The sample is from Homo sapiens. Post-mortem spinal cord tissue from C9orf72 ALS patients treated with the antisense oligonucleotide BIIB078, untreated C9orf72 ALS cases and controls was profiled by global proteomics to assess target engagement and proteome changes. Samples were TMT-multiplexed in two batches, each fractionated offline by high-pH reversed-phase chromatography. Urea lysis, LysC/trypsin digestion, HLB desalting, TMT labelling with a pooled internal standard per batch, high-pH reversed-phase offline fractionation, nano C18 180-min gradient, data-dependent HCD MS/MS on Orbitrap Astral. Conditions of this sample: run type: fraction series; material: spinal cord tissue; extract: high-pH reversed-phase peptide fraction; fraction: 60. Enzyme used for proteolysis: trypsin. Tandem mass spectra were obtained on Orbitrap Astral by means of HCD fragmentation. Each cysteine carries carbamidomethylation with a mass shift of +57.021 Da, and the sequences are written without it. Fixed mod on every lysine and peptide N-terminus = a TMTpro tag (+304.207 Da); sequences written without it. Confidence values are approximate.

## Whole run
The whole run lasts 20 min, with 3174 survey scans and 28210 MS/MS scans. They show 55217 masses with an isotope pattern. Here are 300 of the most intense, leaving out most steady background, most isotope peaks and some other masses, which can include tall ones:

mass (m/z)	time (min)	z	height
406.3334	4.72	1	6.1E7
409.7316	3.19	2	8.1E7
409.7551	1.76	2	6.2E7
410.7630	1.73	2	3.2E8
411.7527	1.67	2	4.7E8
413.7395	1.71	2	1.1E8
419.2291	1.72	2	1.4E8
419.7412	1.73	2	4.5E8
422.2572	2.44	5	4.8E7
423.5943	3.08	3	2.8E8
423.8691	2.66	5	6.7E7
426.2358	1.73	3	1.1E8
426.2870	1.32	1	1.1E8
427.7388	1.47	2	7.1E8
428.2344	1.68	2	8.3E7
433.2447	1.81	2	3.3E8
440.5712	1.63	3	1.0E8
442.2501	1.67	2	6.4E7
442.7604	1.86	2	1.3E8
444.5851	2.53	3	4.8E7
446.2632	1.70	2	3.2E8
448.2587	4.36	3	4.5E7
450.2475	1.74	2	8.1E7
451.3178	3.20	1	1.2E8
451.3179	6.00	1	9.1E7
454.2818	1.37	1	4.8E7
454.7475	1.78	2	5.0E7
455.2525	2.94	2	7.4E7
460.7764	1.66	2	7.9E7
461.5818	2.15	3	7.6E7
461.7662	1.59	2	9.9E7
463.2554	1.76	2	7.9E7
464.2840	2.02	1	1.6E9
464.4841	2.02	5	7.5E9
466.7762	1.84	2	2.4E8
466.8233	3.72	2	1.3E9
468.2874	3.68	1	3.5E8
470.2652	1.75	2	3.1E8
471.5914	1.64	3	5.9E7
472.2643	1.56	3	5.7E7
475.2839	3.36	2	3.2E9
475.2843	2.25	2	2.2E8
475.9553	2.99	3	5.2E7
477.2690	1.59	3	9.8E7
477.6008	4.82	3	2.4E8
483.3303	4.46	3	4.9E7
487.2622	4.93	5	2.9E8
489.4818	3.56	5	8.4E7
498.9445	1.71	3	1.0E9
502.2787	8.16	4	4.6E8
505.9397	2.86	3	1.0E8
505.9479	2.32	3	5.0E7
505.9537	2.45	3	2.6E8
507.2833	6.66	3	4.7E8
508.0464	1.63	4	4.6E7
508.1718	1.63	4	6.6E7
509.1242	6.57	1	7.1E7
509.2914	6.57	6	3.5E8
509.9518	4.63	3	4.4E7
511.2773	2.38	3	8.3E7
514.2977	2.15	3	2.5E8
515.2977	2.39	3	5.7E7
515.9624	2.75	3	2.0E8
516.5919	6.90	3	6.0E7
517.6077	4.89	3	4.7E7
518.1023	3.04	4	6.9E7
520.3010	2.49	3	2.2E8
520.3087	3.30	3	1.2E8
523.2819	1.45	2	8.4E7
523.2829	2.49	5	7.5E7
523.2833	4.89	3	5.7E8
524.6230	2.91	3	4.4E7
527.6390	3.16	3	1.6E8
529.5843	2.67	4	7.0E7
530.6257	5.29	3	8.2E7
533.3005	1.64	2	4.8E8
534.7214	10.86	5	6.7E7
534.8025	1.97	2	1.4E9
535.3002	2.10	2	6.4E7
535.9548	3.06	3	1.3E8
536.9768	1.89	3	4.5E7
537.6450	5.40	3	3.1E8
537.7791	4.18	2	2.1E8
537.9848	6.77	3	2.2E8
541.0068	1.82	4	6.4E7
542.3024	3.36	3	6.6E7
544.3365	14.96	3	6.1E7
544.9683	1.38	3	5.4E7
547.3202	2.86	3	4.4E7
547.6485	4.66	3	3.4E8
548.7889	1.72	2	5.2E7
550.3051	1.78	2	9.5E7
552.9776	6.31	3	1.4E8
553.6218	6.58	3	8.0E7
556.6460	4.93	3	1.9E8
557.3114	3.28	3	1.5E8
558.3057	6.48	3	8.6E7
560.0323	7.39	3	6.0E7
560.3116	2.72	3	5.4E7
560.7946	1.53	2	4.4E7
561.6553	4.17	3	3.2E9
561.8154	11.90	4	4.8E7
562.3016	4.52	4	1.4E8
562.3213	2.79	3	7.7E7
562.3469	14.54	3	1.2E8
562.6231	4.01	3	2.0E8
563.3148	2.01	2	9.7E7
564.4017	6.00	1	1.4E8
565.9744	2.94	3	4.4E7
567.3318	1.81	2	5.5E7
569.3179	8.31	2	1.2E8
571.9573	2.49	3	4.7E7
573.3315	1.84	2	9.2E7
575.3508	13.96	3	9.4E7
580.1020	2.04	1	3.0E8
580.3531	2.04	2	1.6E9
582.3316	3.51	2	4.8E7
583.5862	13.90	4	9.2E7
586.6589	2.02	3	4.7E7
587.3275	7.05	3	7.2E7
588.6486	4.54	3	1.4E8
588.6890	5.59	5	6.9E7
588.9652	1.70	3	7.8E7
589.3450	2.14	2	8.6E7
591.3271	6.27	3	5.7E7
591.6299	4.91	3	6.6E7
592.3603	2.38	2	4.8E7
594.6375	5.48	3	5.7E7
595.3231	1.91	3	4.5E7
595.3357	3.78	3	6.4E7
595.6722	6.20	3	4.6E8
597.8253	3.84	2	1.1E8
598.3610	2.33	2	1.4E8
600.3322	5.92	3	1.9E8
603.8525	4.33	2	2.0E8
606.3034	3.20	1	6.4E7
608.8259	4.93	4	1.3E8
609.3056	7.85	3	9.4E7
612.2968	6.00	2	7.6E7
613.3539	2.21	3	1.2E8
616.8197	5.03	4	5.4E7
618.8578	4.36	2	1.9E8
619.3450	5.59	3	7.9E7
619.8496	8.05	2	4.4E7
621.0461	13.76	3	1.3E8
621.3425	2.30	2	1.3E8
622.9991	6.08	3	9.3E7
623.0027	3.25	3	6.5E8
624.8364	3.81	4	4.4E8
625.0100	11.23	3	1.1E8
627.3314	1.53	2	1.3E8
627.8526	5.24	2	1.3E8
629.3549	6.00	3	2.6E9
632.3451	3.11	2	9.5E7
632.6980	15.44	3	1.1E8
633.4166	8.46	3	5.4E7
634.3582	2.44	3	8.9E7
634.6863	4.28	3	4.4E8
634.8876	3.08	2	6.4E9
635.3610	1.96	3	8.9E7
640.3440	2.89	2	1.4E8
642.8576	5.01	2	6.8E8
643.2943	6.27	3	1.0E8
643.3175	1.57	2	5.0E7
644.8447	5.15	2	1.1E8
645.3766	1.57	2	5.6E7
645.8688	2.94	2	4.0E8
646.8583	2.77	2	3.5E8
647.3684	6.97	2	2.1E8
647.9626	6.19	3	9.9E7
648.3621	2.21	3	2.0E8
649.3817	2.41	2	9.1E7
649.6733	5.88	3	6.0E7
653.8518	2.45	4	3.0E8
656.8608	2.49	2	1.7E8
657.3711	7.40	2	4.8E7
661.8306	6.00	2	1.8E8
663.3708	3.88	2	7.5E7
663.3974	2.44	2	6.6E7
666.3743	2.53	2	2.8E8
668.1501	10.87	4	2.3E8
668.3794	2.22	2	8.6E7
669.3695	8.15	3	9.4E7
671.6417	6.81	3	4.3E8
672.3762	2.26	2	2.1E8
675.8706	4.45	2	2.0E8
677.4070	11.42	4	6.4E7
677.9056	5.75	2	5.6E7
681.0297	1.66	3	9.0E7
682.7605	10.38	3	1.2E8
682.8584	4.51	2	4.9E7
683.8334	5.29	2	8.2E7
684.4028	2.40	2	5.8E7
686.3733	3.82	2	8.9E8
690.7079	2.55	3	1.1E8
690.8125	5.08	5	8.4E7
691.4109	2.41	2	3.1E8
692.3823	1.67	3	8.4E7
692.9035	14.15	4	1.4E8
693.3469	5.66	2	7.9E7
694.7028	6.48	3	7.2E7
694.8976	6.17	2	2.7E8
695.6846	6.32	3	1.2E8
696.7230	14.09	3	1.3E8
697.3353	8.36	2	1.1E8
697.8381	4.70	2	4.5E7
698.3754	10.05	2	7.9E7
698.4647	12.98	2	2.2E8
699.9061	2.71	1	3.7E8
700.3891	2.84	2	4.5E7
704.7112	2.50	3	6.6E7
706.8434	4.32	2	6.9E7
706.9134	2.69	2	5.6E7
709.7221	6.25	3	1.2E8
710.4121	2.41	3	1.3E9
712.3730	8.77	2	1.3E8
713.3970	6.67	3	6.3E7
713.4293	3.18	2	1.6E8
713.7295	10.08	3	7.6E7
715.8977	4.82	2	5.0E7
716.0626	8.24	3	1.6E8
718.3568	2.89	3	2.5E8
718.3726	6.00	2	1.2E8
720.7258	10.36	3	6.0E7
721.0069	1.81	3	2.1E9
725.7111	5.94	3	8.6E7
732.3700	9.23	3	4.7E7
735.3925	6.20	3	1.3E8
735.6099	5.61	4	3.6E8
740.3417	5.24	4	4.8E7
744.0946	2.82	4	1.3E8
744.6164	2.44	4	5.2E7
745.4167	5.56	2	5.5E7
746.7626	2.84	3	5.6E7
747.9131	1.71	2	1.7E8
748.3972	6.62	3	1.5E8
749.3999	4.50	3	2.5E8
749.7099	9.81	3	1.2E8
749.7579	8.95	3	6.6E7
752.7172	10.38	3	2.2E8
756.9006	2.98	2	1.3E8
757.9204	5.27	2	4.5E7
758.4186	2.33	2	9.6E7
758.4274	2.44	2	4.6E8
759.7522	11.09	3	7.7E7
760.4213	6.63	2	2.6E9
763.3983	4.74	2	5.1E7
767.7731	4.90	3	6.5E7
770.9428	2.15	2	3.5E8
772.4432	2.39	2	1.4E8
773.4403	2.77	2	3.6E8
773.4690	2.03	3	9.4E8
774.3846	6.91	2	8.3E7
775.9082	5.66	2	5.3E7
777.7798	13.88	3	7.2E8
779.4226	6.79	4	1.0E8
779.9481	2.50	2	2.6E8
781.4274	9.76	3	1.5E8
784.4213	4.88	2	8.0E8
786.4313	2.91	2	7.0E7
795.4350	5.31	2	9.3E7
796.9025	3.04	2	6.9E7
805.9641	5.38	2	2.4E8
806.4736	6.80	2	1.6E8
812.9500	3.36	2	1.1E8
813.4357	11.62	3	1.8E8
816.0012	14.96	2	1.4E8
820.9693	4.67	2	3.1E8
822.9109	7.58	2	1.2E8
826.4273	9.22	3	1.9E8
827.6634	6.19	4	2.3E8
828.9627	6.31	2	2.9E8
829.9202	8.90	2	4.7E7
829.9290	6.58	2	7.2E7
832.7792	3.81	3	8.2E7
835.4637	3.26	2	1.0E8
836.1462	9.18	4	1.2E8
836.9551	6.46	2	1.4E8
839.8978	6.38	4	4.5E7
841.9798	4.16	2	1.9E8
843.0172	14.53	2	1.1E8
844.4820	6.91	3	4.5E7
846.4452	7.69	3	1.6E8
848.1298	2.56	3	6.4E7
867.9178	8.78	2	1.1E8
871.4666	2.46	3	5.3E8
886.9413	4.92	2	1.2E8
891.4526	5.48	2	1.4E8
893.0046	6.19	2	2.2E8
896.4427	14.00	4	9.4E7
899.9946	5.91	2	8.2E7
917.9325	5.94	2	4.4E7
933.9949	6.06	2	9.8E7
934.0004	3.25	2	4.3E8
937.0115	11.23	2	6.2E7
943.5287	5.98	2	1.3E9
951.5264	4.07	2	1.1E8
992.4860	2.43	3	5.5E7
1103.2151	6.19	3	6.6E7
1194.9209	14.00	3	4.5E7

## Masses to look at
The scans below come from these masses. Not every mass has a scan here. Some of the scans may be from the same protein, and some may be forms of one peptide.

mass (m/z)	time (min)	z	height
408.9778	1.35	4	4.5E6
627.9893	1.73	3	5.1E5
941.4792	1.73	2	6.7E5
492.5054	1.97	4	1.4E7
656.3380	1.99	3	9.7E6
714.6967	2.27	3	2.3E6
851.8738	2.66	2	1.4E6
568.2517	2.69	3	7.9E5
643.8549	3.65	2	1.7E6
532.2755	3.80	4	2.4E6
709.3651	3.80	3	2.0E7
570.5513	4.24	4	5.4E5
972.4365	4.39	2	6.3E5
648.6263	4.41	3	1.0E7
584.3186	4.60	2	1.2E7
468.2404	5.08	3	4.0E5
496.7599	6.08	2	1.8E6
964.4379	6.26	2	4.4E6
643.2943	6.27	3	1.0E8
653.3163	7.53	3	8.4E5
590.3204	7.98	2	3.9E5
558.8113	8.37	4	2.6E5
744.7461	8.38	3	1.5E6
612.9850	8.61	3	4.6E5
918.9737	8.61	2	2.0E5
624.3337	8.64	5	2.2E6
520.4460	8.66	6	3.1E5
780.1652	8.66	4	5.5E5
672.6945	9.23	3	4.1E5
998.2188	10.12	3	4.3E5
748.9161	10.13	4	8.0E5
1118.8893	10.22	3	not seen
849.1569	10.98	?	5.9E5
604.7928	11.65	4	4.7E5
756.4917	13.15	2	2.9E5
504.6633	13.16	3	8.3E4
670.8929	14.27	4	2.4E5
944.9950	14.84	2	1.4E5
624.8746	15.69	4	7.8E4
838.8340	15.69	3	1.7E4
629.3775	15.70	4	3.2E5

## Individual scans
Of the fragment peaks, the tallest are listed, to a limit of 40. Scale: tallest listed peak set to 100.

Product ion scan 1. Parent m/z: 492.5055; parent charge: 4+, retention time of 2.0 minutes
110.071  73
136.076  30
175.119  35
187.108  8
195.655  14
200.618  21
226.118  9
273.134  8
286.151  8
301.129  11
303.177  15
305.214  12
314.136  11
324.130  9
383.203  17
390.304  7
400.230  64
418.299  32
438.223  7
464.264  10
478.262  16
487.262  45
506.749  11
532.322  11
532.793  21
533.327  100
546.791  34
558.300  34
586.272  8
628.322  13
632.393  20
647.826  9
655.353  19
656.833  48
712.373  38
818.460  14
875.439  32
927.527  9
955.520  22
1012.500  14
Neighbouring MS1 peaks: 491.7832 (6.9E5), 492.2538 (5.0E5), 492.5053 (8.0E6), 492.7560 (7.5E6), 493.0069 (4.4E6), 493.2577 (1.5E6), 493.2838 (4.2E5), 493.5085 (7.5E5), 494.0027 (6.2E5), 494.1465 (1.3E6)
Annotation:
  175.119 y1 +R
  303.177 y2 +Q
  400.230 y3 +P
  200.618 y3++
  487.262 y4 +S
  558.300 y5 +A
  655.353 y6 +P
  712.373 y7 +G
  875.439 y8 +Y
  438.223 y8++
  1012.500 y9 +H
  506.749 y9++
  418.299 b1 +I
  533.327 b2 +D
  632.393 b3 +V
  818.460 b5 +EG
  955.520 b6 +H
  478.262 b6++
  546.791 b7++ +H
  628.322 b8++ +Y
  656.833 b9++ +G
  286.151 y2-NH3
  383.203 y3-NH3
  647.826 b9-H2O++
  390.304 a1
  927.527 a6
  226.118 PQ internal
  273.134 HY-CO internal
  301.129 HY internal
  324.130 EGH internal
  110.071 immonium H
  136.076 immonium Y
  305.214 whole tag
Sequence: IDVEGHHYGPASPQR [very strong]

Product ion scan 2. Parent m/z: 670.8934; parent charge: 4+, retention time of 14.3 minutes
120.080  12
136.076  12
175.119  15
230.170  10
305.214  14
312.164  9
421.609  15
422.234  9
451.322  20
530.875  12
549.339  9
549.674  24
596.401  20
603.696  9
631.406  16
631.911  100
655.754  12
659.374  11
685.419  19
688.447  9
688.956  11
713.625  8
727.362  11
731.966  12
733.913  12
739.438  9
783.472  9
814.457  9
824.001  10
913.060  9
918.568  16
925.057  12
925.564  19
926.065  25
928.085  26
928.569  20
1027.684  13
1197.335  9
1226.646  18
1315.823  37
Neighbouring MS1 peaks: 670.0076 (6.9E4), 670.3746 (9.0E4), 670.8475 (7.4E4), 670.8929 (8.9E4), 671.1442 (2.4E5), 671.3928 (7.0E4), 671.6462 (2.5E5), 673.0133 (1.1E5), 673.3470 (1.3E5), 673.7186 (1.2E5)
Annotation:
  451.322 y1 +K
  685.419 y3 +SF
  814.457 y4 +E
  530.875 b4++
  596.401 b5++ +M
  631.911 b6++ +A
  688.447 b7++ +L
  731.966 b8++ +S
  824.001 b10-H2O++
  925.057 b12-H2O++
  120.080 immonium F
  305.214 whole tag
  925.564 b12-H2O++ M+1
  926.065 b12-H2O++ M+2
Sequence: KLPLMALSTTMAESFK [very strong]

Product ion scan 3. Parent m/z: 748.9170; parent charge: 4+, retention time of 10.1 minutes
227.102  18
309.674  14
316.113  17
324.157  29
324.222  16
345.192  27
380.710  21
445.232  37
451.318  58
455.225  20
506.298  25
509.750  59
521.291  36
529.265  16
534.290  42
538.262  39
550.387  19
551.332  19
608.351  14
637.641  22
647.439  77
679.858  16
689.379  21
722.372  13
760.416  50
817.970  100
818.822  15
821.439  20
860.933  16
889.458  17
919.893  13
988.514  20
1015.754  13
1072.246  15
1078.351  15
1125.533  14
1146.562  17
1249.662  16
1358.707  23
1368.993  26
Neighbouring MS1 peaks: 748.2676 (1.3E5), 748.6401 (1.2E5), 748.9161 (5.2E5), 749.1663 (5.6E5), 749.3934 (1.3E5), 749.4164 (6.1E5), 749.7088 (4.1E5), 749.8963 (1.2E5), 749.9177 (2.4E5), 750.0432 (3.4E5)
Annotation:
  451.318 y1 +K
  550.387 y2 +V
  647.439 y3 +P
  324.222 y3++
  551.332 y8++
  817.970 y13++
  521.291 b2 +SE
  689.379 b4 +PA
  760.416 b5 +A
  889.458 b6 +E
  1146.562 b9 +EGA
  1358.707 b11 +LV
  227.102 EP internal
  316.113 EEG internal
  324.157 PPE internal
  455.225 PGTAQ internal
  534.290 PPEPI internal
Sequence: SEPAAEEGALVPPEPIPGTAQPVK [strong]

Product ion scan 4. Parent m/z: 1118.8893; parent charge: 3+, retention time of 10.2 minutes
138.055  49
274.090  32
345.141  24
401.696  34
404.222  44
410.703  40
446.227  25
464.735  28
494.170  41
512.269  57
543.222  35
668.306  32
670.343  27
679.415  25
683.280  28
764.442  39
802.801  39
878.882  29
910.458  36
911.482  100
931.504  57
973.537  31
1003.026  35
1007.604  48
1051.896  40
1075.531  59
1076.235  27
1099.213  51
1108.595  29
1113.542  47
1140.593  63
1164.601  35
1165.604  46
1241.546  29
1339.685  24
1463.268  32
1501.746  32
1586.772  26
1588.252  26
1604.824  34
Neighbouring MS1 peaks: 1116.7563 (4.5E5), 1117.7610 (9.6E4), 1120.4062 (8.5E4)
Annotation:
  404.222 y3 +TQR
  911.482 y7
  1501.746 y12
  1164.601 b9
  1165.604 b9 M+1
Sequence: ETDTSALAAGSSQEVTYAQLDHWALTQR with an M+1 precursor [weak]

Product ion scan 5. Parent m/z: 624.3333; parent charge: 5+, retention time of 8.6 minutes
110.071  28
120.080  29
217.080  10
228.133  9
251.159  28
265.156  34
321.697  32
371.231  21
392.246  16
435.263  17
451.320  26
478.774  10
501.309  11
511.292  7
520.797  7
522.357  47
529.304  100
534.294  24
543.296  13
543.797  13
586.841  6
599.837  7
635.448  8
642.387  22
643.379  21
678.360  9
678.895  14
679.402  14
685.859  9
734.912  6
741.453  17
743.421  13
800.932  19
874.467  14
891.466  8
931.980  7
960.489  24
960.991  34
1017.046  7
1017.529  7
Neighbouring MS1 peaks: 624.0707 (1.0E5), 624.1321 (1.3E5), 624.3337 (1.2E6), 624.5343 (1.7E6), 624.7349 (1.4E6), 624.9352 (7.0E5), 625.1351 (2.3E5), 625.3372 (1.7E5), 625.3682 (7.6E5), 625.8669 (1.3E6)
Annotation:
  451.320 y1 +K
  522.357 y2 +A
  635.448 y3 +L
  586.841 y7++
  643.379 y8++ +L
  678.895 y9++ +A
  743.421 y10++ +E
  800.932 y11++ +D
  534.294 y11+++
  874.467 y12++ +F
  931.980 y13++ +D
  960.489 y14++ +G
  1017.046 y15++ +I
  678.360 y15+++
  392.246 b1 +S
  529.304 b2 +H
  265.156 b2++
  642.387 b3 +I
  321.697 b3++
  741.453 b4 +V
  371.231 b4++
  435.263 b5++ +Q
  478.774 b6++ +S
  543.296 b7++ +E
  599.837 b8++ +I
  685.859 b10++ +GD
  734.912 y10-NH3++
  511.292 b2-H2O
  501.309 a2
  217.080 SE internal
  228.133 VQ internal
  110.071 immonium H
  120.080 immonium F
  543.797 b7++ M+1
  679.402 y9++ M+1
  960.991 y14++ M+1
Sequence: SHIVQSEIGDFDEALDREHLAK [very strong]

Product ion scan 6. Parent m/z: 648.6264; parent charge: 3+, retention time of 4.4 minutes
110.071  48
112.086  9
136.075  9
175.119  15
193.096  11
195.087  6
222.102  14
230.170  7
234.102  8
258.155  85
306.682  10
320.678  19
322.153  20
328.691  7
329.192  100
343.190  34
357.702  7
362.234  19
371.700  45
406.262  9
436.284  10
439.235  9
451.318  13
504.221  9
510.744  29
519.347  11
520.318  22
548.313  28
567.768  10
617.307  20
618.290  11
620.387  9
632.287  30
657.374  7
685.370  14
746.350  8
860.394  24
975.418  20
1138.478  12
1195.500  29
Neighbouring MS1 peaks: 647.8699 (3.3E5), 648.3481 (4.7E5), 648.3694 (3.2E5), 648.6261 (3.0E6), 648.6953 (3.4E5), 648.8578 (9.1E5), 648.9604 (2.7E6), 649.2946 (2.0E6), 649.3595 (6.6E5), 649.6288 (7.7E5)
Annotation:
  175.119 y1 +R
  322.153 y2 +M[Oxidation]
  362.234 b1 +G
  548.313 b2 +W
  685.370 b3 +H
  343.190 b3++
  371.700 b4++ +G
  510.744 b6++ +YD
  567.768 b7++ +N
  632.287 b8++ +E
  258.155 y2-CH4SO
  504.221 y4-CH4SO
  617.307 y5-CH4SO
  746.350 y6-CH4SO
  860.394 y7-CH4SO
  975.418 y8-CH4SO
  1138.478 y9-CH4SO
  1195.500 y10-CH4SO
  520.318 a2
  657.374 a3
  195.087 HG internal
  110.071 immonium H
  112.086 immonium R-NH3
  136.075 immonium Y
Sequence: GWHGYDNELMDM[Oxidation]R [very strong]

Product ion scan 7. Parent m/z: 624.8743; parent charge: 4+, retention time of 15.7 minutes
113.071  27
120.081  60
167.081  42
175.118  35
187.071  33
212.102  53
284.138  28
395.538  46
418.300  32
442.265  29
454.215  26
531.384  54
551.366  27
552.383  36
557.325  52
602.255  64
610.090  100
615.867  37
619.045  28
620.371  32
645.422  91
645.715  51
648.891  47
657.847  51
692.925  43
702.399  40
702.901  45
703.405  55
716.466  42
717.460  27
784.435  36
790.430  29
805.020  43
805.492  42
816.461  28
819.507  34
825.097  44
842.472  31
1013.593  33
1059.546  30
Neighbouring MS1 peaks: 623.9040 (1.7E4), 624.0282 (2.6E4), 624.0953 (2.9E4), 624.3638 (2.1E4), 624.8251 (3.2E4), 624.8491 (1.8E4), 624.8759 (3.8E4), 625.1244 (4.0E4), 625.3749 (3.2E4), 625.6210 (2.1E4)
Annotation: -
Sequence: unassigned

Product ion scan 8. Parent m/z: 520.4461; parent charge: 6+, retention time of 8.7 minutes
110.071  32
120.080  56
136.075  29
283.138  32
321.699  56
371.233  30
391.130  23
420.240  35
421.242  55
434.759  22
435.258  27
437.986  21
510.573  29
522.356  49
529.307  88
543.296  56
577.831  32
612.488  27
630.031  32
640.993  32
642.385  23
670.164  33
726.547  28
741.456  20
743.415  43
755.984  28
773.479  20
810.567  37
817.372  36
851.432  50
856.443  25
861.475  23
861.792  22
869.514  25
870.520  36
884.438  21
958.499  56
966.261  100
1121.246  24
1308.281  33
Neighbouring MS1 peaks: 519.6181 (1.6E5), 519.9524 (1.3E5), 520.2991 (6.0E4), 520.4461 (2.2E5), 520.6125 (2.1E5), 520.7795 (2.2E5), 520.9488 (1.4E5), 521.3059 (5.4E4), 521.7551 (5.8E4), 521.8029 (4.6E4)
The same neutral mass as scan 5, at another charge and at about the same time. Shared peaks include scan 5's b3, b3++, b4, b4++, b5++, b7++, y2 and y10++.
Annotation:
  522.356 y2 +AK
  743.415 y10++
  529.307 b2 +SH
  642.385 b3 +I
  321.699 b3++
  741.456 b4 +V
  371.233 b4++
  869.514 b5 +Q
  435.258 b5++
  543.296 b7++ +SE
  577.831 y7-H2O++
  110.071 immonium H
  120.080 immonium F
Sequence: SHIVQSEIGDFDEALDREHLAK [strong]

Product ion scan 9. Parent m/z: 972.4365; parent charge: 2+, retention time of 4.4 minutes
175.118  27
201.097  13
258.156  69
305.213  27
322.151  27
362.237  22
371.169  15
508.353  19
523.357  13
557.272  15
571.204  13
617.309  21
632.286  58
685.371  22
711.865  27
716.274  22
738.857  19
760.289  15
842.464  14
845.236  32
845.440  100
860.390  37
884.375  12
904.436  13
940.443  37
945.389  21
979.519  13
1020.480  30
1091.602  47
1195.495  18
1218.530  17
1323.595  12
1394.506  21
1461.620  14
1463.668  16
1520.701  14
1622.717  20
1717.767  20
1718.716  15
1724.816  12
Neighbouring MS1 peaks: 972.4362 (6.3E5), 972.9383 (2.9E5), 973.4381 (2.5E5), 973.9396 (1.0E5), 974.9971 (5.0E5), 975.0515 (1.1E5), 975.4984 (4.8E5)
Same neutral mass as scan 6, at another charge and at about the same time. The peaks in common include that scan's b1, b3, b8++, y1 and y2.
Annotation:
  175.118 y1 +R
  322.151 y2 +M[Oxidation]
  362.237 b1 +G
  685.371 b3 +WH
  1020.480 b6 +GYD
  632.286 b8++ +NE
  1622.717 b11 +LMD
  258.156 y2-CH4SO
  860.390 y7-CH4SO
  1195.495 y10-CH4SO
  305.213 whole tag
Sequence: GWHGYDNELMDM[Oxidation]R [very strong]

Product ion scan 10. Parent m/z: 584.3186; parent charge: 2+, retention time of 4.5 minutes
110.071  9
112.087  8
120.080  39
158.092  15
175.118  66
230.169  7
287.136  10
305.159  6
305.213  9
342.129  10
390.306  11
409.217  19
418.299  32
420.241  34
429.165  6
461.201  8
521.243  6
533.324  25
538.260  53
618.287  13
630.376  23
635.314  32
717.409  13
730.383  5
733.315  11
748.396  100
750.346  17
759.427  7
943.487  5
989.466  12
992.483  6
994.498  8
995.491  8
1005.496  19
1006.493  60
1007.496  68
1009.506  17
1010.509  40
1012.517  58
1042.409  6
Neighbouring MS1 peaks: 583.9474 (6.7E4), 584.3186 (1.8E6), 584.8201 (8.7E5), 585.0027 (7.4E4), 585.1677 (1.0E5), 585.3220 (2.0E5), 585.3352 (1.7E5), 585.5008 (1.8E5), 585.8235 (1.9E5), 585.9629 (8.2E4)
Annotation:
  175.118 y1 +R
  538.260 y4 +SFE
  635.314 y5 +P
  748.396 y6 +I
  420.241 b1 +D
  533.324 b2 +I
  630.376 b3 +P
  717.409 b4 +S
  158.092 y1-NH3
  287.136 y2-NH3
  618.287 y5-NH3
  730.383 y6-H2O
  461.201 PSFE internal
  112.087 immonium R-NH3
  120.080 immonium F
  305.213 whole tag
Sequence: DIPSFER [moderate]

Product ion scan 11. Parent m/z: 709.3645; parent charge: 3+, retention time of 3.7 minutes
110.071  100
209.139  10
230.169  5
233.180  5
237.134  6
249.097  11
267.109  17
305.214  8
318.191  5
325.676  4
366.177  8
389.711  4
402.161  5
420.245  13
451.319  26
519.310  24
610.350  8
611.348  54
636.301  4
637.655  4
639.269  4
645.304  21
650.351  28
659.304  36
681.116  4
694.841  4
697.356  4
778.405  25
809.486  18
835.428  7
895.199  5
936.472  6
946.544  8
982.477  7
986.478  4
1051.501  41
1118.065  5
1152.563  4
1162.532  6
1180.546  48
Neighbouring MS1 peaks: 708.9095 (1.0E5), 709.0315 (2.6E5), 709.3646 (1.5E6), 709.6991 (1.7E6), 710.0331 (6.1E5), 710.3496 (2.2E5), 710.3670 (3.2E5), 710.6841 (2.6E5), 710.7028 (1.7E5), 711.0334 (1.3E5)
Annotation:
  451.319 y1 +K
  611.348 y2 +C
  809.486 y4 +VV
  946.544 y5 +H
  420.245 b1 +D
  519.310 b2 +V
  650.351 b3 +M
  778.405 b4 +Q
  835.428 b5 +G
  936.472 b6 +T
  1051.501 b7 +D
  1180.546 b8 +E
  659.304 b9++ +H
  1162.532 b8-H2O
  209.139 HV-CO internal
  237.134 HV internal
  249.097 EH-H2O internal
  267.109 EH internal
  366.177 EHV internal
  402.161 QGTD internal
  110.071 immonium H
  305.214 whole tag
Sequence: DVMQGTDEHVVCK [very strong]

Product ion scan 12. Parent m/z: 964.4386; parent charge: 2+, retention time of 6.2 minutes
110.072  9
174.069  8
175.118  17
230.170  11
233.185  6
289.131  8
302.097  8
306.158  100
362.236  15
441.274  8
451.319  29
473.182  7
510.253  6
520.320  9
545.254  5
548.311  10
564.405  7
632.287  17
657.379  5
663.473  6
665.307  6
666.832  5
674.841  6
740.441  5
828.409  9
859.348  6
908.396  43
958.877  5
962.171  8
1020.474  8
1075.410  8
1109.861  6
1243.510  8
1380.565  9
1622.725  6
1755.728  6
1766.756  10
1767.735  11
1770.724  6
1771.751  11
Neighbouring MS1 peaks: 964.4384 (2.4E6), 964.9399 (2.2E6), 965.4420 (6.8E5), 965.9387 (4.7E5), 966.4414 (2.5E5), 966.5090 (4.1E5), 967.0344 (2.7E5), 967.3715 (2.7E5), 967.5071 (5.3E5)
Compared with scan 6, this peptide measures about 15.99 Da lighter. Shared peaks include that scan's b1, b2, b8++ and y1. Shifted by that mass: that scan's y2 to 306.158.
Annotation:
  175.118 y1 +R
  306.158 y2 +M
  665.307 y5 +LMD
  908.396 y7 +NE
  1243.510 y10 +GYD
  1380.565 y11 +H
  362.236 b1 +G
  548.311 b2 +W
  1020.474 b6
  632.287 b8++ +NE
  1622.725 b11 +LMD
  289.131 y2-NH3
  520.320 a2
  657.379 a3
  110.072 immonium H
Sequence: GWHGYDNELMDMR [very strong]

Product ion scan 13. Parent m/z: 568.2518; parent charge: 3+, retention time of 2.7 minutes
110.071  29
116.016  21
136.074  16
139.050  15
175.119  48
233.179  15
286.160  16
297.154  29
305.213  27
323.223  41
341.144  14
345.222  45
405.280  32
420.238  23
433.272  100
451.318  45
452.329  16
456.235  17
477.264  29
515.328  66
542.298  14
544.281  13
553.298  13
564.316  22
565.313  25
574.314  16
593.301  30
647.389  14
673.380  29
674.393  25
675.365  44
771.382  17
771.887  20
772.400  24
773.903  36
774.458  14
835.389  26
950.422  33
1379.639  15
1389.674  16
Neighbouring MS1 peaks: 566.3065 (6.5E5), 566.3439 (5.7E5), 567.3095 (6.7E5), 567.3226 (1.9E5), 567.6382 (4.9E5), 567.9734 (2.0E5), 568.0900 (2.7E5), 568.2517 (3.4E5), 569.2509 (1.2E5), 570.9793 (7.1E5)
Annotation:
  175.119 y1 +R
  345.222 y3 +GL
  515.328 y5 +GL
  675.365 y6 +C
  835.389 y7 +C
  950.422 y8 +D
  433.272 b1 +Q
  593.301 b2 +C
  405.280 a1
  565.313 a2
  305.213 whole tag
Sequence: QCCDCCGLGLR [very strong]

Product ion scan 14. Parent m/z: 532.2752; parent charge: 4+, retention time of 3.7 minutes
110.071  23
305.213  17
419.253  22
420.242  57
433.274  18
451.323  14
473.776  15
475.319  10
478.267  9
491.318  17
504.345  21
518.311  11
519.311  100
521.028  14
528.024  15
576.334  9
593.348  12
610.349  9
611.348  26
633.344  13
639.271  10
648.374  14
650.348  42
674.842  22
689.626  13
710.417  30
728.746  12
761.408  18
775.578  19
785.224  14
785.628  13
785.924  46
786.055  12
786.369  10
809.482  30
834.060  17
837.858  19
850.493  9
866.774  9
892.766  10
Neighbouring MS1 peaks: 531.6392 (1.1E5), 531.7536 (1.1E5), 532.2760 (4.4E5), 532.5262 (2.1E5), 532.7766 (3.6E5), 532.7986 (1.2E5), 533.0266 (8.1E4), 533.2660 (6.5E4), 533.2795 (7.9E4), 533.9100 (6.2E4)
Same neutral mass as scan 11, in a different charge state and at about the same time. Shared peaks include scan 11's b1, b2, b3, y1, y2 and y4.
Annotation:
  451.323 y1 +K
  611.348 y2 +C
  710.417 y3 +V
  809.482 y4 +V
  473.776 y5++ +H
  674.842 y9++
  420.242 b1 +D
  519.311 b2 +V
  650.348 b3 +M
  491.318 a2
  528.024 p-NH3++++
  110.071 immonium H
  305.213 whole tag
Sequence: DVMQGTDEHVVCK [very strong]

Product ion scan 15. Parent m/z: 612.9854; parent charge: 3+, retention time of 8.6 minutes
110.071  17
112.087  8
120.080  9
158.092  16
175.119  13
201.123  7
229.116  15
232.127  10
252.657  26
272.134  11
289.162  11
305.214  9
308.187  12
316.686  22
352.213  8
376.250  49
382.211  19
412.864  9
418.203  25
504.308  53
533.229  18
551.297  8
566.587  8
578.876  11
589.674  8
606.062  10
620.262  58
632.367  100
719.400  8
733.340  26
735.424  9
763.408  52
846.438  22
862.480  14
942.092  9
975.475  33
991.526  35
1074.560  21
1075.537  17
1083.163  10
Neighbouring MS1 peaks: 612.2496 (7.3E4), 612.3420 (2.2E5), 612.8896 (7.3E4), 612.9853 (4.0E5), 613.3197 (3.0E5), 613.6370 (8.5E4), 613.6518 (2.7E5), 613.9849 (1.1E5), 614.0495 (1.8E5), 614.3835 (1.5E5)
Annotation:
  175.119 y1 +R
  289.162 y2 +N
  418.203 y3 +E
  533.229 y4 +D
  620.262 y5 +S
  733.340 y6 +L
  846.438 y7 +I
  975.475 y8 +E
  1074.560 y9 +V
  376.250 b1 +A
  504.308 b2 +Q
  632.367 b3 +Q
  763.408 b4 +M
  862.480 b5 +V
  991.526 b6 +E
  158.092 y1-NH3
  272.134 y2-NH3
  201.123 LS internal
  229.116 VE internal
  112.087 immonium R-NH3
  305.214 whole tag
Sequence: AQQMVEILSDENR [very strong]

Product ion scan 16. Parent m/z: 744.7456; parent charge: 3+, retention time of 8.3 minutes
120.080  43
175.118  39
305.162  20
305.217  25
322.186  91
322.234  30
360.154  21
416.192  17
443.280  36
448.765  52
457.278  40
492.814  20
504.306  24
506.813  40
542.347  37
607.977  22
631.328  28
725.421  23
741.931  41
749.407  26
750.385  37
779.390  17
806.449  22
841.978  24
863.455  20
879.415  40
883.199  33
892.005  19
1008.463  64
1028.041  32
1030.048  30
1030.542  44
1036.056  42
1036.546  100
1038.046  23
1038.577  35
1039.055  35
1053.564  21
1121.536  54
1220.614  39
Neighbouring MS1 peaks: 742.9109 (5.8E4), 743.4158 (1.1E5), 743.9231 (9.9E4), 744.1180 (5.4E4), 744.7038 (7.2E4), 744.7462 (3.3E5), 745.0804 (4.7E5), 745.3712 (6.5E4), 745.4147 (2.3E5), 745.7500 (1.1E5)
Annotation:
  175.118 y1 +R
  322.186 y2 +F
  750.385 y6
  879.415 y7 +E
  1008.463 y8 +E
  1121.536 y9 +L
  1220.614 y10 +V
  457.278 b5++
  506.813 b6++ +V
  741.931 b10++
  806.449 b11++ +E
  841.978 b12++ +A
  305.162 y2-NH3
  448.765 b5-NH3++
  120.080 immonium F
Sequence: RPINQVVLEEEAVEFR [very strong]

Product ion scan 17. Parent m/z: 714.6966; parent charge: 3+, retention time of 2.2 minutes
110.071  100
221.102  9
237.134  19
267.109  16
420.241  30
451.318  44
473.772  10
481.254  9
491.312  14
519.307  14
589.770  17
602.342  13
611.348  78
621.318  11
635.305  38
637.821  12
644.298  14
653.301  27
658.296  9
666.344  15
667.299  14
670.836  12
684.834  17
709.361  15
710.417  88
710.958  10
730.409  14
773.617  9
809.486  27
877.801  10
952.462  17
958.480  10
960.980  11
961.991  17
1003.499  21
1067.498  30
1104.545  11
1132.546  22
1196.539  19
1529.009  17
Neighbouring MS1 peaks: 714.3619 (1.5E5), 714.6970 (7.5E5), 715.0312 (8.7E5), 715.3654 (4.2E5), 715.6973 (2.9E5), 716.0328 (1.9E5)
Against scan 14, this peptide measures about 16.00 Da heavier. The peaks in common include scan 14's b1, b2, y1, y2, y3, y4 and y5++. Moved by the same mass: scan 14's b3 to 666.344.
Annotation:
  451.318 y1 +K
  611.348 y2 +C
  710.417 y3 +V
  809.486 y4 +V
  473.772 y5++ +H
  420.241 b1 +D
  519.307 b2 +V
  666.344 b3 +M[Oxidation]
  952.462 b6 +QGT
  1067.498 b7 +D
  1196.539 b8 +E
  667.299 b9++ +H
  637.821 y8-NH3++
  602.342 b3-CH4SO
  1003.499 b7-CH4SO
  1132.546 b8-CH4SO
  658.296 b9-H2O++
  491.312 a2
  237.134 HV internal
  267.109 EH internal
  110.071 immonium H
Sequence: DVM[Oxidation]QGTDEHVVCK [very strong]

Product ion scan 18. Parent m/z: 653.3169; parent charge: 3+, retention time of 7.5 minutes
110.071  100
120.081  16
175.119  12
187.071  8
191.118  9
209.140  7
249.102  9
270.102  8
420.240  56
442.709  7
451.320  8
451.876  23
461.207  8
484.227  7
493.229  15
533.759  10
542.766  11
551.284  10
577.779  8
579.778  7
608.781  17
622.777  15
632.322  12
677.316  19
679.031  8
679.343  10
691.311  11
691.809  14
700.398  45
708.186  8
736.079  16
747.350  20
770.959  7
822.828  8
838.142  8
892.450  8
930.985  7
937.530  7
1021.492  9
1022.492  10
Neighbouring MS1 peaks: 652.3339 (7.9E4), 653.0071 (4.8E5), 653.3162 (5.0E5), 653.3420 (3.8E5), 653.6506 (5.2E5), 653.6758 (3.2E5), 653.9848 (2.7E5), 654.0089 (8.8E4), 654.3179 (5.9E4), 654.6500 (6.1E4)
Annotation:
  420.240 b1 +D
  632.322 b3 +PD
  747.350 b4 +D
  442.709 b5++ +H
  493.229 b6++ +T
  542.766 b7++ +V
  622.777 b8++ +C
  691.311 b9++ +H
  187.071 y2-NH3
  484.227 b6-H2O++
  533.759 b7-H2O++
  110.071 immonium H
  120.081 immonium F
  691.809 b9++ M+1
Sequence: DPDDHTVCHLLFAN [very strong]

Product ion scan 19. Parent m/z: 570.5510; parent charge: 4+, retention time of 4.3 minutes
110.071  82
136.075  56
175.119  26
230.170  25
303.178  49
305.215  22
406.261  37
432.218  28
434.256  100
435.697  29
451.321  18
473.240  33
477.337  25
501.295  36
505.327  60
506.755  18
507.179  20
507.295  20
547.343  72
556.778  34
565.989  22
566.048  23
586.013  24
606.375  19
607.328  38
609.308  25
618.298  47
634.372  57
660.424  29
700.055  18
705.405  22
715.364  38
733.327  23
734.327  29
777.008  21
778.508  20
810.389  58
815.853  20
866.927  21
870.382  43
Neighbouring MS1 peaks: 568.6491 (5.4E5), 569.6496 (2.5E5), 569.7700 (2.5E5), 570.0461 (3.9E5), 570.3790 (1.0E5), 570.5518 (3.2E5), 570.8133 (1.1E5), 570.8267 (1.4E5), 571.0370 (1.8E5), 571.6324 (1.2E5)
Annotation:
  175.119 y1 +R
  303.178 y2 +Q
  432.218 y3 +E
  618.298 y4 +W
  733.327 y5 +D
  870.382 y6 +H
  435.697 y6++
  473.240 y8+++ +DK
  810.389 y10++ +SD
  866.927 y11++ +L
  434.256 b1 +E
  547.343 b2 +I
  660.424 b3 +L
  705.405 b7++
  406.261 a1
  566.048 p-H2O++++
  110.071 immonium H
  305.215 whole tag
Sequence: EILSDDKHDWEQR [very strong]

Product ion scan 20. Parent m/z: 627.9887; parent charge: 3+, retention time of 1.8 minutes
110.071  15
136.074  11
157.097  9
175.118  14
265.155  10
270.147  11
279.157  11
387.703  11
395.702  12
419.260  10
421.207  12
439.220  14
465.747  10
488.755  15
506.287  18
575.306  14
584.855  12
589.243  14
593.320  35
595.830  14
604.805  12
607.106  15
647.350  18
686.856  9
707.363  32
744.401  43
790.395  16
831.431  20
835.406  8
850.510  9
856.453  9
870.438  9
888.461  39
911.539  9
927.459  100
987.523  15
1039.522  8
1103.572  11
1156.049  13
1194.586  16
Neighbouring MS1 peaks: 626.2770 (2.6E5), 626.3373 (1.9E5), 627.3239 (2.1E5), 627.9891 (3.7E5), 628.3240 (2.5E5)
Annotation:
  175.118 y1 +R
  647.350 y6
  744.401 y7 +P
  831.431 y8 +S
  888.461 y9 +G
  987.523 y10 +V
  419.260 b1 +N
  506.287 b2 +S
  593.320 b3 +S
  707.363 b4 +N
  870.438 y9-H2O
  575.306 b3-H2O
  790.395 b5-H2O
  157.097 VG internal
Sequence: NSSNTSVGSPSNTIGR [very strong]

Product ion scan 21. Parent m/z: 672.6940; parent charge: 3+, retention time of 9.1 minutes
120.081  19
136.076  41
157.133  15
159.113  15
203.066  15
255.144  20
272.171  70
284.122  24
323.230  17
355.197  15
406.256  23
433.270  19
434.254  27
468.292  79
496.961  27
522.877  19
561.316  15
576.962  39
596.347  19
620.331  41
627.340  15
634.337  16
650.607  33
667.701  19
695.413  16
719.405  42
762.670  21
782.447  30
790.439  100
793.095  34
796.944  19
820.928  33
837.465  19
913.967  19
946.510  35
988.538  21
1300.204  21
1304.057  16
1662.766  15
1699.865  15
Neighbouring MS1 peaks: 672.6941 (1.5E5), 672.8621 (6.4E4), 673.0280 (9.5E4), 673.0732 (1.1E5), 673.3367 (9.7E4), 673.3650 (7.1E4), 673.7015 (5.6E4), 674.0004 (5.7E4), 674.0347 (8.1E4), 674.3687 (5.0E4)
Annotation:
  272.171 y2 +PR
  468.292 y4 +PV
  596.347 y5 +Q
  695.413 y6 +V
  782.447 y7 +S
  434.254 b1 +E
  620.331 b2 +W
  719.405 b3 +V
  790.439 b4 +A
  255.144 y2-NH3
  406.256 a1
  203.066 SD internal
Sequence: EWVAIESDSVQPVPR [very strong]

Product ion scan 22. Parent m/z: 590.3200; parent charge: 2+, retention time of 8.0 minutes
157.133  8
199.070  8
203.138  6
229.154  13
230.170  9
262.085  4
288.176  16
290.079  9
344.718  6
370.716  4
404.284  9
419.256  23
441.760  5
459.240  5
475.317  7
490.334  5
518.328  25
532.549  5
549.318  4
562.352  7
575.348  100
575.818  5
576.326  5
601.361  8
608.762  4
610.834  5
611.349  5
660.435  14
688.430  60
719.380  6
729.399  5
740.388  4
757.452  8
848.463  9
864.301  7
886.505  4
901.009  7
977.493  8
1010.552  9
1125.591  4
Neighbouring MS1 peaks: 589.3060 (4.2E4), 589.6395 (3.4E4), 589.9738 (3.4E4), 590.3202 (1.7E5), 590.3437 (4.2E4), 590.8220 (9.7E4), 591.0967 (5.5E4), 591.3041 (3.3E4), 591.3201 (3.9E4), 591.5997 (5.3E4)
Annotation:
  203.138 y2 +AI
  419.256 b1 +N
  518.328 b2 +V
  575.348 b3 +G
  688.430 b4 +L
  848.463 b5 +C
  977.493 b6 +E
  490.334 a2
  660.435 a4
  262.085 CE-CO internal
  290.079 CE internal
Sequence: NVGLCEAI [very strong]

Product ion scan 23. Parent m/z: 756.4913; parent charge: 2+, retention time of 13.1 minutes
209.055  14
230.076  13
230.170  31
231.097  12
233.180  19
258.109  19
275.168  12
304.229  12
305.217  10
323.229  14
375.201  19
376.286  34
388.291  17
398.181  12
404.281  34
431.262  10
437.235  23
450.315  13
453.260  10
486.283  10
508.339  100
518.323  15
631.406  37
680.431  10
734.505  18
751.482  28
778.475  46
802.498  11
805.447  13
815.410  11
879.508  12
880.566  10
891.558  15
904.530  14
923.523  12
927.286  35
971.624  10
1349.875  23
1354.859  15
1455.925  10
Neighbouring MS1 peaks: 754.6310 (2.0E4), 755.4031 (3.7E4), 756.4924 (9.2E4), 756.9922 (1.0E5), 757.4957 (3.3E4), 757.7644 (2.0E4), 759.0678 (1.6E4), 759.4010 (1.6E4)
Annotation:
  508.339 y2 +GK
  734.505 y4 +IL
  404.281 b1 +V
  518.323 b2 +N
  631.406 b3 +L
  778.475 b4 +F
  891.558 b5 +I
  376.286 a1
  375.201 NLF internal
  431.262 FILG internal
Sequence: VNLFILGK [very strong]

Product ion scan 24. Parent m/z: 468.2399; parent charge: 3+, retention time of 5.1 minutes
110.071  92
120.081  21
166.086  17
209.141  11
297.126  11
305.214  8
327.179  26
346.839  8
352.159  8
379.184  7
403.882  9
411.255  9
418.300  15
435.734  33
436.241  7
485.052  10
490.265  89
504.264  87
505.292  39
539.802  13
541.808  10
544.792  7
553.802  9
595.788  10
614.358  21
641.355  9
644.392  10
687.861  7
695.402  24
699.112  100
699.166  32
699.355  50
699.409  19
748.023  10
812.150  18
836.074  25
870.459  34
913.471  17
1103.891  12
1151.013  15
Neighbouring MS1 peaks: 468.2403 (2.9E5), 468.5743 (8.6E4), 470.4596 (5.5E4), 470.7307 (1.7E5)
Annotation:
  166.086 y1 +F
  297.126 y2 +M
  505.292 b2 +AE
  870.459 b5 +HLD
  435.734 b5++
  504.264 b6++ +H
  553.802 b7++ +V
  544.792 b7-H2O++
  614.358 a3
  352.159 DHV internal
  110.071 immonium H
  120.081 immonium F
  305.214 whole tag
Sequence: AEHLDHVMF [very strong]

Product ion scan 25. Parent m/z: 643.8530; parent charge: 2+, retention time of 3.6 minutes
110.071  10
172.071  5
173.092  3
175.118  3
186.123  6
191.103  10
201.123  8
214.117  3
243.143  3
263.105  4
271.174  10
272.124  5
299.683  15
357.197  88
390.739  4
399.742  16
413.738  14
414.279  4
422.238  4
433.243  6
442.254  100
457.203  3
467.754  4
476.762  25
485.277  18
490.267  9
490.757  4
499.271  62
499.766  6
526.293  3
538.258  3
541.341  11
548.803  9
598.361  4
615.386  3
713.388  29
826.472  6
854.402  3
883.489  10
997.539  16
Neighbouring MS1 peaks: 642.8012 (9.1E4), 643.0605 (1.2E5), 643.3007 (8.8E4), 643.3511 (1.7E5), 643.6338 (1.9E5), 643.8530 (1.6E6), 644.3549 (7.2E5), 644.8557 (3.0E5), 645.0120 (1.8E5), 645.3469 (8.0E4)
Annotation:
  191.103 y2 +TA
  541.341 b2 +HV
  598.361 b3 +G
  713.388 b4 +D
  826.472 b5 +L
  413.738 b5++
  883.489 b6 +G
  442.254 b6++
  997.539 b7 +N
  499.271 b7++
  548.803 b8++ +V
  173.092 y2-H2O
  433.243 b6-H2O++
  490.267 b7-H2O++
  490.757 b7-NH3++
  414.279 a1
  172.071 GN internal
  186.123 NV-CO internal
  201.123 VT internal
  214.117 NV internal
  272.124 VGD internal
  110.071 immonium H
Sequence: HVGDLGNVTA [very strong]

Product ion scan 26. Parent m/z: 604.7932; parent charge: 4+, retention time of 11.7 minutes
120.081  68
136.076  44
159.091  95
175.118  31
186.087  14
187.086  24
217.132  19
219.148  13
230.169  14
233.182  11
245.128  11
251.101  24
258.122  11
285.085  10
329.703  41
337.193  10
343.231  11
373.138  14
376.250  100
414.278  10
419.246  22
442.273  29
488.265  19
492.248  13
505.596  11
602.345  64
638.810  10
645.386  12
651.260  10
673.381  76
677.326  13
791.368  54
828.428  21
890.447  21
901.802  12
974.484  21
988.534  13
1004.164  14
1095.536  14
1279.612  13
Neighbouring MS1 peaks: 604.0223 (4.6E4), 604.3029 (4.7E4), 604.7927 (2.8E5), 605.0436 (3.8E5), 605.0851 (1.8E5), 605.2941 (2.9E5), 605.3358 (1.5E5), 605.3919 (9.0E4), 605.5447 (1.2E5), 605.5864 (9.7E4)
Annotation:
  175.118 y1 +R
  419.246 y3 +MI
  677.326 y5 +EE
  791.368 y6 +N
  1279.612 y11
  376.250 b1 +A
  602.345 b3 +PE
  673.381 b4 +A
  974.484 b6 +WD
  645.386 a4
  186.087 GQ internal
  258.122 AW internal
  120.081 immonium F
  136.076 immonium Y
  159.091 immonium W
Sequence: APEAWDYGQGFVNEEMIR [very strong]

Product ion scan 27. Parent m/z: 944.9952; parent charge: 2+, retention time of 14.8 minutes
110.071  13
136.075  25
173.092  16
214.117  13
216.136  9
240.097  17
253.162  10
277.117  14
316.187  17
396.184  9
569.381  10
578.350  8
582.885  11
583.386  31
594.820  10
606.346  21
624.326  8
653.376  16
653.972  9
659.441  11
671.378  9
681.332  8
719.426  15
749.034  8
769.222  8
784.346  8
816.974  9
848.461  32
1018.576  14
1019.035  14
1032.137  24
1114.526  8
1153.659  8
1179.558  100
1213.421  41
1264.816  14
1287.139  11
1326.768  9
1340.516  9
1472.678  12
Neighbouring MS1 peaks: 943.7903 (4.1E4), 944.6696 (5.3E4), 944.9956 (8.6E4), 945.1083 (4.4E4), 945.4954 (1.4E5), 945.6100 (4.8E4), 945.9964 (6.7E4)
Annotation:
  606.346 b3 +ETA
  719.426 b4 +I
  848.461 b5 +E
  1018.576 b7 +LG
  277.117 y2-NH3
  578.350 a3
  136.075 immonium Y
Sequence: ETAIELGYLTAEQF [moderate]

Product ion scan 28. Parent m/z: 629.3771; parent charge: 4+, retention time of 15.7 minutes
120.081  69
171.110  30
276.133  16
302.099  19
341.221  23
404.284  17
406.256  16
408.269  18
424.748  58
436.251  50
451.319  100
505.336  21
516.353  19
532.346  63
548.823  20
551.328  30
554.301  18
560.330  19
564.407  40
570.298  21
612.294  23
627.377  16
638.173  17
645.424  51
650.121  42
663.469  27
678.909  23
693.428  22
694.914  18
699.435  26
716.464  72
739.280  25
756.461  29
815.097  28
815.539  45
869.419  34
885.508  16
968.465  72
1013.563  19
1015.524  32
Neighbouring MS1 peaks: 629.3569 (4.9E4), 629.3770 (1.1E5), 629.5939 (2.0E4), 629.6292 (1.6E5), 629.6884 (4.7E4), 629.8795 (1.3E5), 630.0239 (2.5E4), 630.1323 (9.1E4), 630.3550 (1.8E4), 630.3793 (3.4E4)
Annotation:
  451.319 y1 +K
  699.435 y3 +FT
  756.461 y4 +G
  678.909 y9++
  532.346 b2 +IN
  645.424 b3 +L
  716.464 b4 +A
  815.539 b5 +V
  341.221 y3-H2O++
  1013.563 y6-H2O
  120.081 immonium F
Sequence: INLAVANTGILVFQGFTK [strong]

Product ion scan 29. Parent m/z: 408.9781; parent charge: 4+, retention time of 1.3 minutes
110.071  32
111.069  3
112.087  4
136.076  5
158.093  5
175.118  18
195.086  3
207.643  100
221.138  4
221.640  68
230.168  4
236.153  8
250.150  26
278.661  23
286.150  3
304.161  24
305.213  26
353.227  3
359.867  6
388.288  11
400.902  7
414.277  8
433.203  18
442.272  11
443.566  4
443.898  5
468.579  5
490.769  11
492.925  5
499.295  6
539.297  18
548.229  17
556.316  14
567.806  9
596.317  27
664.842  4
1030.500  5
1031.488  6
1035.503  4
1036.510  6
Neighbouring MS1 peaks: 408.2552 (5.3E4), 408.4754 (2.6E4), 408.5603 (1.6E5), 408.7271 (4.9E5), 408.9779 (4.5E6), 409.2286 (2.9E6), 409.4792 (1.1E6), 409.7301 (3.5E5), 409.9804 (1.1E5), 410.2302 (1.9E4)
Annotation:
  175.118 y1 +R
  304.161 y2 +E
  433.203 y3 +E
  548.229 y4 +D
  490.769 y5++ +K
  539.297 y6++ +P
  359.867 y6+++
  567.806 y7++ +G
  596.317 y8++ +G
  442.272 b1 +H
  221.640 b1++
  499.295 b2 +G
  250.150 b2++
  556.316 b3 +G
  278.661 b3++
  400.902 b6+++ +PKD
  158.093 y1-NH3
  286.150 y2-H2O
  414.277 a1
  110.071 immonium H
  112.087 immonium R-NH3
  305.213 whole tag
Sequence: HGGPKDEER [very strong]

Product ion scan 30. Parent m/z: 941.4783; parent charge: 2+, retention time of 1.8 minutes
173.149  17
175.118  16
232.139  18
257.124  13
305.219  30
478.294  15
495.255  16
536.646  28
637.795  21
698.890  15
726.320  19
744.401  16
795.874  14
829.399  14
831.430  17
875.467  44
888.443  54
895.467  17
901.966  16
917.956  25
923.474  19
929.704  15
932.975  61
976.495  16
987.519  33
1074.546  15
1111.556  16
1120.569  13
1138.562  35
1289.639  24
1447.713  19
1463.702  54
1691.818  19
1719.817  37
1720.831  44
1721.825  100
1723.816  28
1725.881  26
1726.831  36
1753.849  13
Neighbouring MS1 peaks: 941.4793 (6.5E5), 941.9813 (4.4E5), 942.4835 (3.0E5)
Same neutral mass as scan 20, at another charge and at about the same time. Shared peaks include scan 20's y1, y7, y8, y9 and y10.
Annotation:
  175.118 y1 +R
  232.139 y2 +G
  744.401 y7
  831.430 y8 +S
  888.443 y9 +G
  987.519 y10 +V
  1074.546 y11 +S
  1289.639 y13 +NT
  1463.702 y15 +SS
  1138.562 b9
  976.495 b7-H2O
  478.294 a2
  932.975 p-NH3++
Sequence: NSSNTSVGSPSNTIGR [very strong]

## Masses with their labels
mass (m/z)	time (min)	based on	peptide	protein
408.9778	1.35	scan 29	HGGPKDEER	SOD1
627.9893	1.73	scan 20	NSSNTSVGSPSNTIGR	CLASP1
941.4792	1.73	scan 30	NSSNTSVGSPSNTIGR	CLASP1
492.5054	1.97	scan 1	IDVEGHHYGPASPQR	ENPP6
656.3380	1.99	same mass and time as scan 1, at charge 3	IDVEGHHYGPASPQR	ENPP6
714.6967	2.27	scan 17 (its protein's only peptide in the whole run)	DVM[Oxidation]QGTDEHVVCK	IGHM (rests on one peptide)
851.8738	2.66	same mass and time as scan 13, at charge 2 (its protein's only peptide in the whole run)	QCCDCCGLGLR	FBLN2 (rests on one peptide)
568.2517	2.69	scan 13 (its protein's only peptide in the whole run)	QCCDCCGLGLR	FBLN2 (rests on one peptide)
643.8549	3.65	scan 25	HVGDLGNVTA	SOD1
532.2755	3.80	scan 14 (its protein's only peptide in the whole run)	DVMQGTDEHVVCK	IGHM (rests on one peptide)
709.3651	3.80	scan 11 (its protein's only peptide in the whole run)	DVMQGTDEHVVCK	IGHM (rests on one peptide)
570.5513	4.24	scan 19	EILSDDKHDWEQR	CLASP1
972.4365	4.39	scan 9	GWHGYDNELMDM[Oxidation]R	ENPP6
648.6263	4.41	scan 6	GWHGYDNELMDM[Oxidation]R	ENPP6
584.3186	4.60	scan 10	DIPSFER (uncertain)	PSMD8, if the peptide is right
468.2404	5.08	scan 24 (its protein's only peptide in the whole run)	AEHLDHVMF	PGM3 (rests on one peptide)
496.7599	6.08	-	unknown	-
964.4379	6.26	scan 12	GWHGYDNELMDMR	ENPP6
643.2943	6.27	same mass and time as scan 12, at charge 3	GWHGYDNELMDMR	ENPP6
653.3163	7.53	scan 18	DPDDHTVCHLLFAN	CYB5R3
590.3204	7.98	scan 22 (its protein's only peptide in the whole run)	NVGLCEAI	CCZ1 (rests on one peptide)
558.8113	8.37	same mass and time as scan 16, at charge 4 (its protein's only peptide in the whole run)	RPINQVVLEEEAVEFR	ROBO2 (rests on one peptide)
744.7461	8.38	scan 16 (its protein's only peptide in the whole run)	RPINQVVLEEEAVEFR	ROBO2 (rests on one peptide)
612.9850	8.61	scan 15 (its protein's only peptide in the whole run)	AQQMVEILSDENR	AMOT (rests on one peptide)
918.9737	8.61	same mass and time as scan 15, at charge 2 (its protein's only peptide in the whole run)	AQQMVEILSDENR	AMOT (rests on one peptide)
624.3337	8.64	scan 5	SHIVQSEIGDFDEALDREHLAK	FARP1
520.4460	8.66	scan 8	SHIVQSEIGDFDEALDREHLAK	FARP1
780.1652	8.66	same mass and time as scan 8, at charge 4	SHIVQSEIGDFDEALDREHLAK	FARP1
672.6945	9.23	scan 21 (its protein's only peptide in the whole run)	EWVAIESDSVQPVPR	CNDP1 (rests on one peptide)
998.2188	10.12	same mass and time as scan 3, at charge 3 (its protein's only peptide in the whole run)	SEPAAEEGALVPPEPIPGTAQPVK	ASPSCR1 (rests on one peptide)
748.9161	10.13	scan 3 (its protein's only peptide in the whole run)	SEPAAEEGALVPPEPIPGTAQPVK	ASPSCR1 (rests on one peptide)
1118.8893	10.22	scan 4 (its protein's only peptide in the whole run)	ETDTSALAAGSSQEVTYAQLDHWALTQR with an M+1 precursor (uncertain)	LAIR1, if the peptide is right (rests on one peptide)
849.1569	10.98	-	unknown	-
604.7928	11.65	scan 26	APEAWDYGQGFVNEEMIR	CYB5R3
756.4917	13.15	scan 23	VNLFILGK	ARHGAP5
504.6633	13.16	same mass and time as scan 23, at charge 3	VNLFILGK	ARHGAP5
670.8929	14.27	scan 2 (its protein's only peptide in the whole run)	KLPLMALSTTMAESFK	BARGIN (or a close relative) (rests on one peptide)
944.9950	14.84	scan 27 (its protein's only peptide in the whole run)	ETAIELGYLTAEQF (uncertain)	FH, if the peptide is right (rests on one peptide)
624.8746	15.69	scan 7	unknown	-
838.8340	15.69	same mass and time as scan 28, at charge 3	INLAVANTGILVFQGFTK	FARP1
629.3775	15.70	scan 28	INLAVANTGILVFQGFTK	FARP1

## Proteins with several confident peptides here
- Scans 1, 6, 9 and 12: 2 peptides of Glycerophosphocholine cholinephosphodiesterase ENPP6 (ENPP6, Q6UWR7). These scans cover residues 192-206 and 352-364 of its 440 residues.
- Scans 5, 8 and 28: 2 peptides of FERM, ARHGEF and pleckstrin domain-containing protein 1 (FARP1, Q9Y4F1). These scans cover residues 161-182 and 240-257 of its 1045 residues.
- Scans 18 and 26: 2 peptides of NADH-cytochrome b5 reductase 3 (CYB5R3, P00387). These scans cover residues 197-210 and 242-259 of its 301 residues.
- Scans 19, 20 and 30: 2 peptides of CLIP-associating protein 1 (CLASP1, Q7Z460). These scans cover residues 329-341 and 1083-1098 of its 1538 residues.
- Scans 25 and 29: 2 peptides of Superoxide dismutase [Cu-Zn] (SOD1, P00441). These scans cover residues 72-90 of its 154 residues.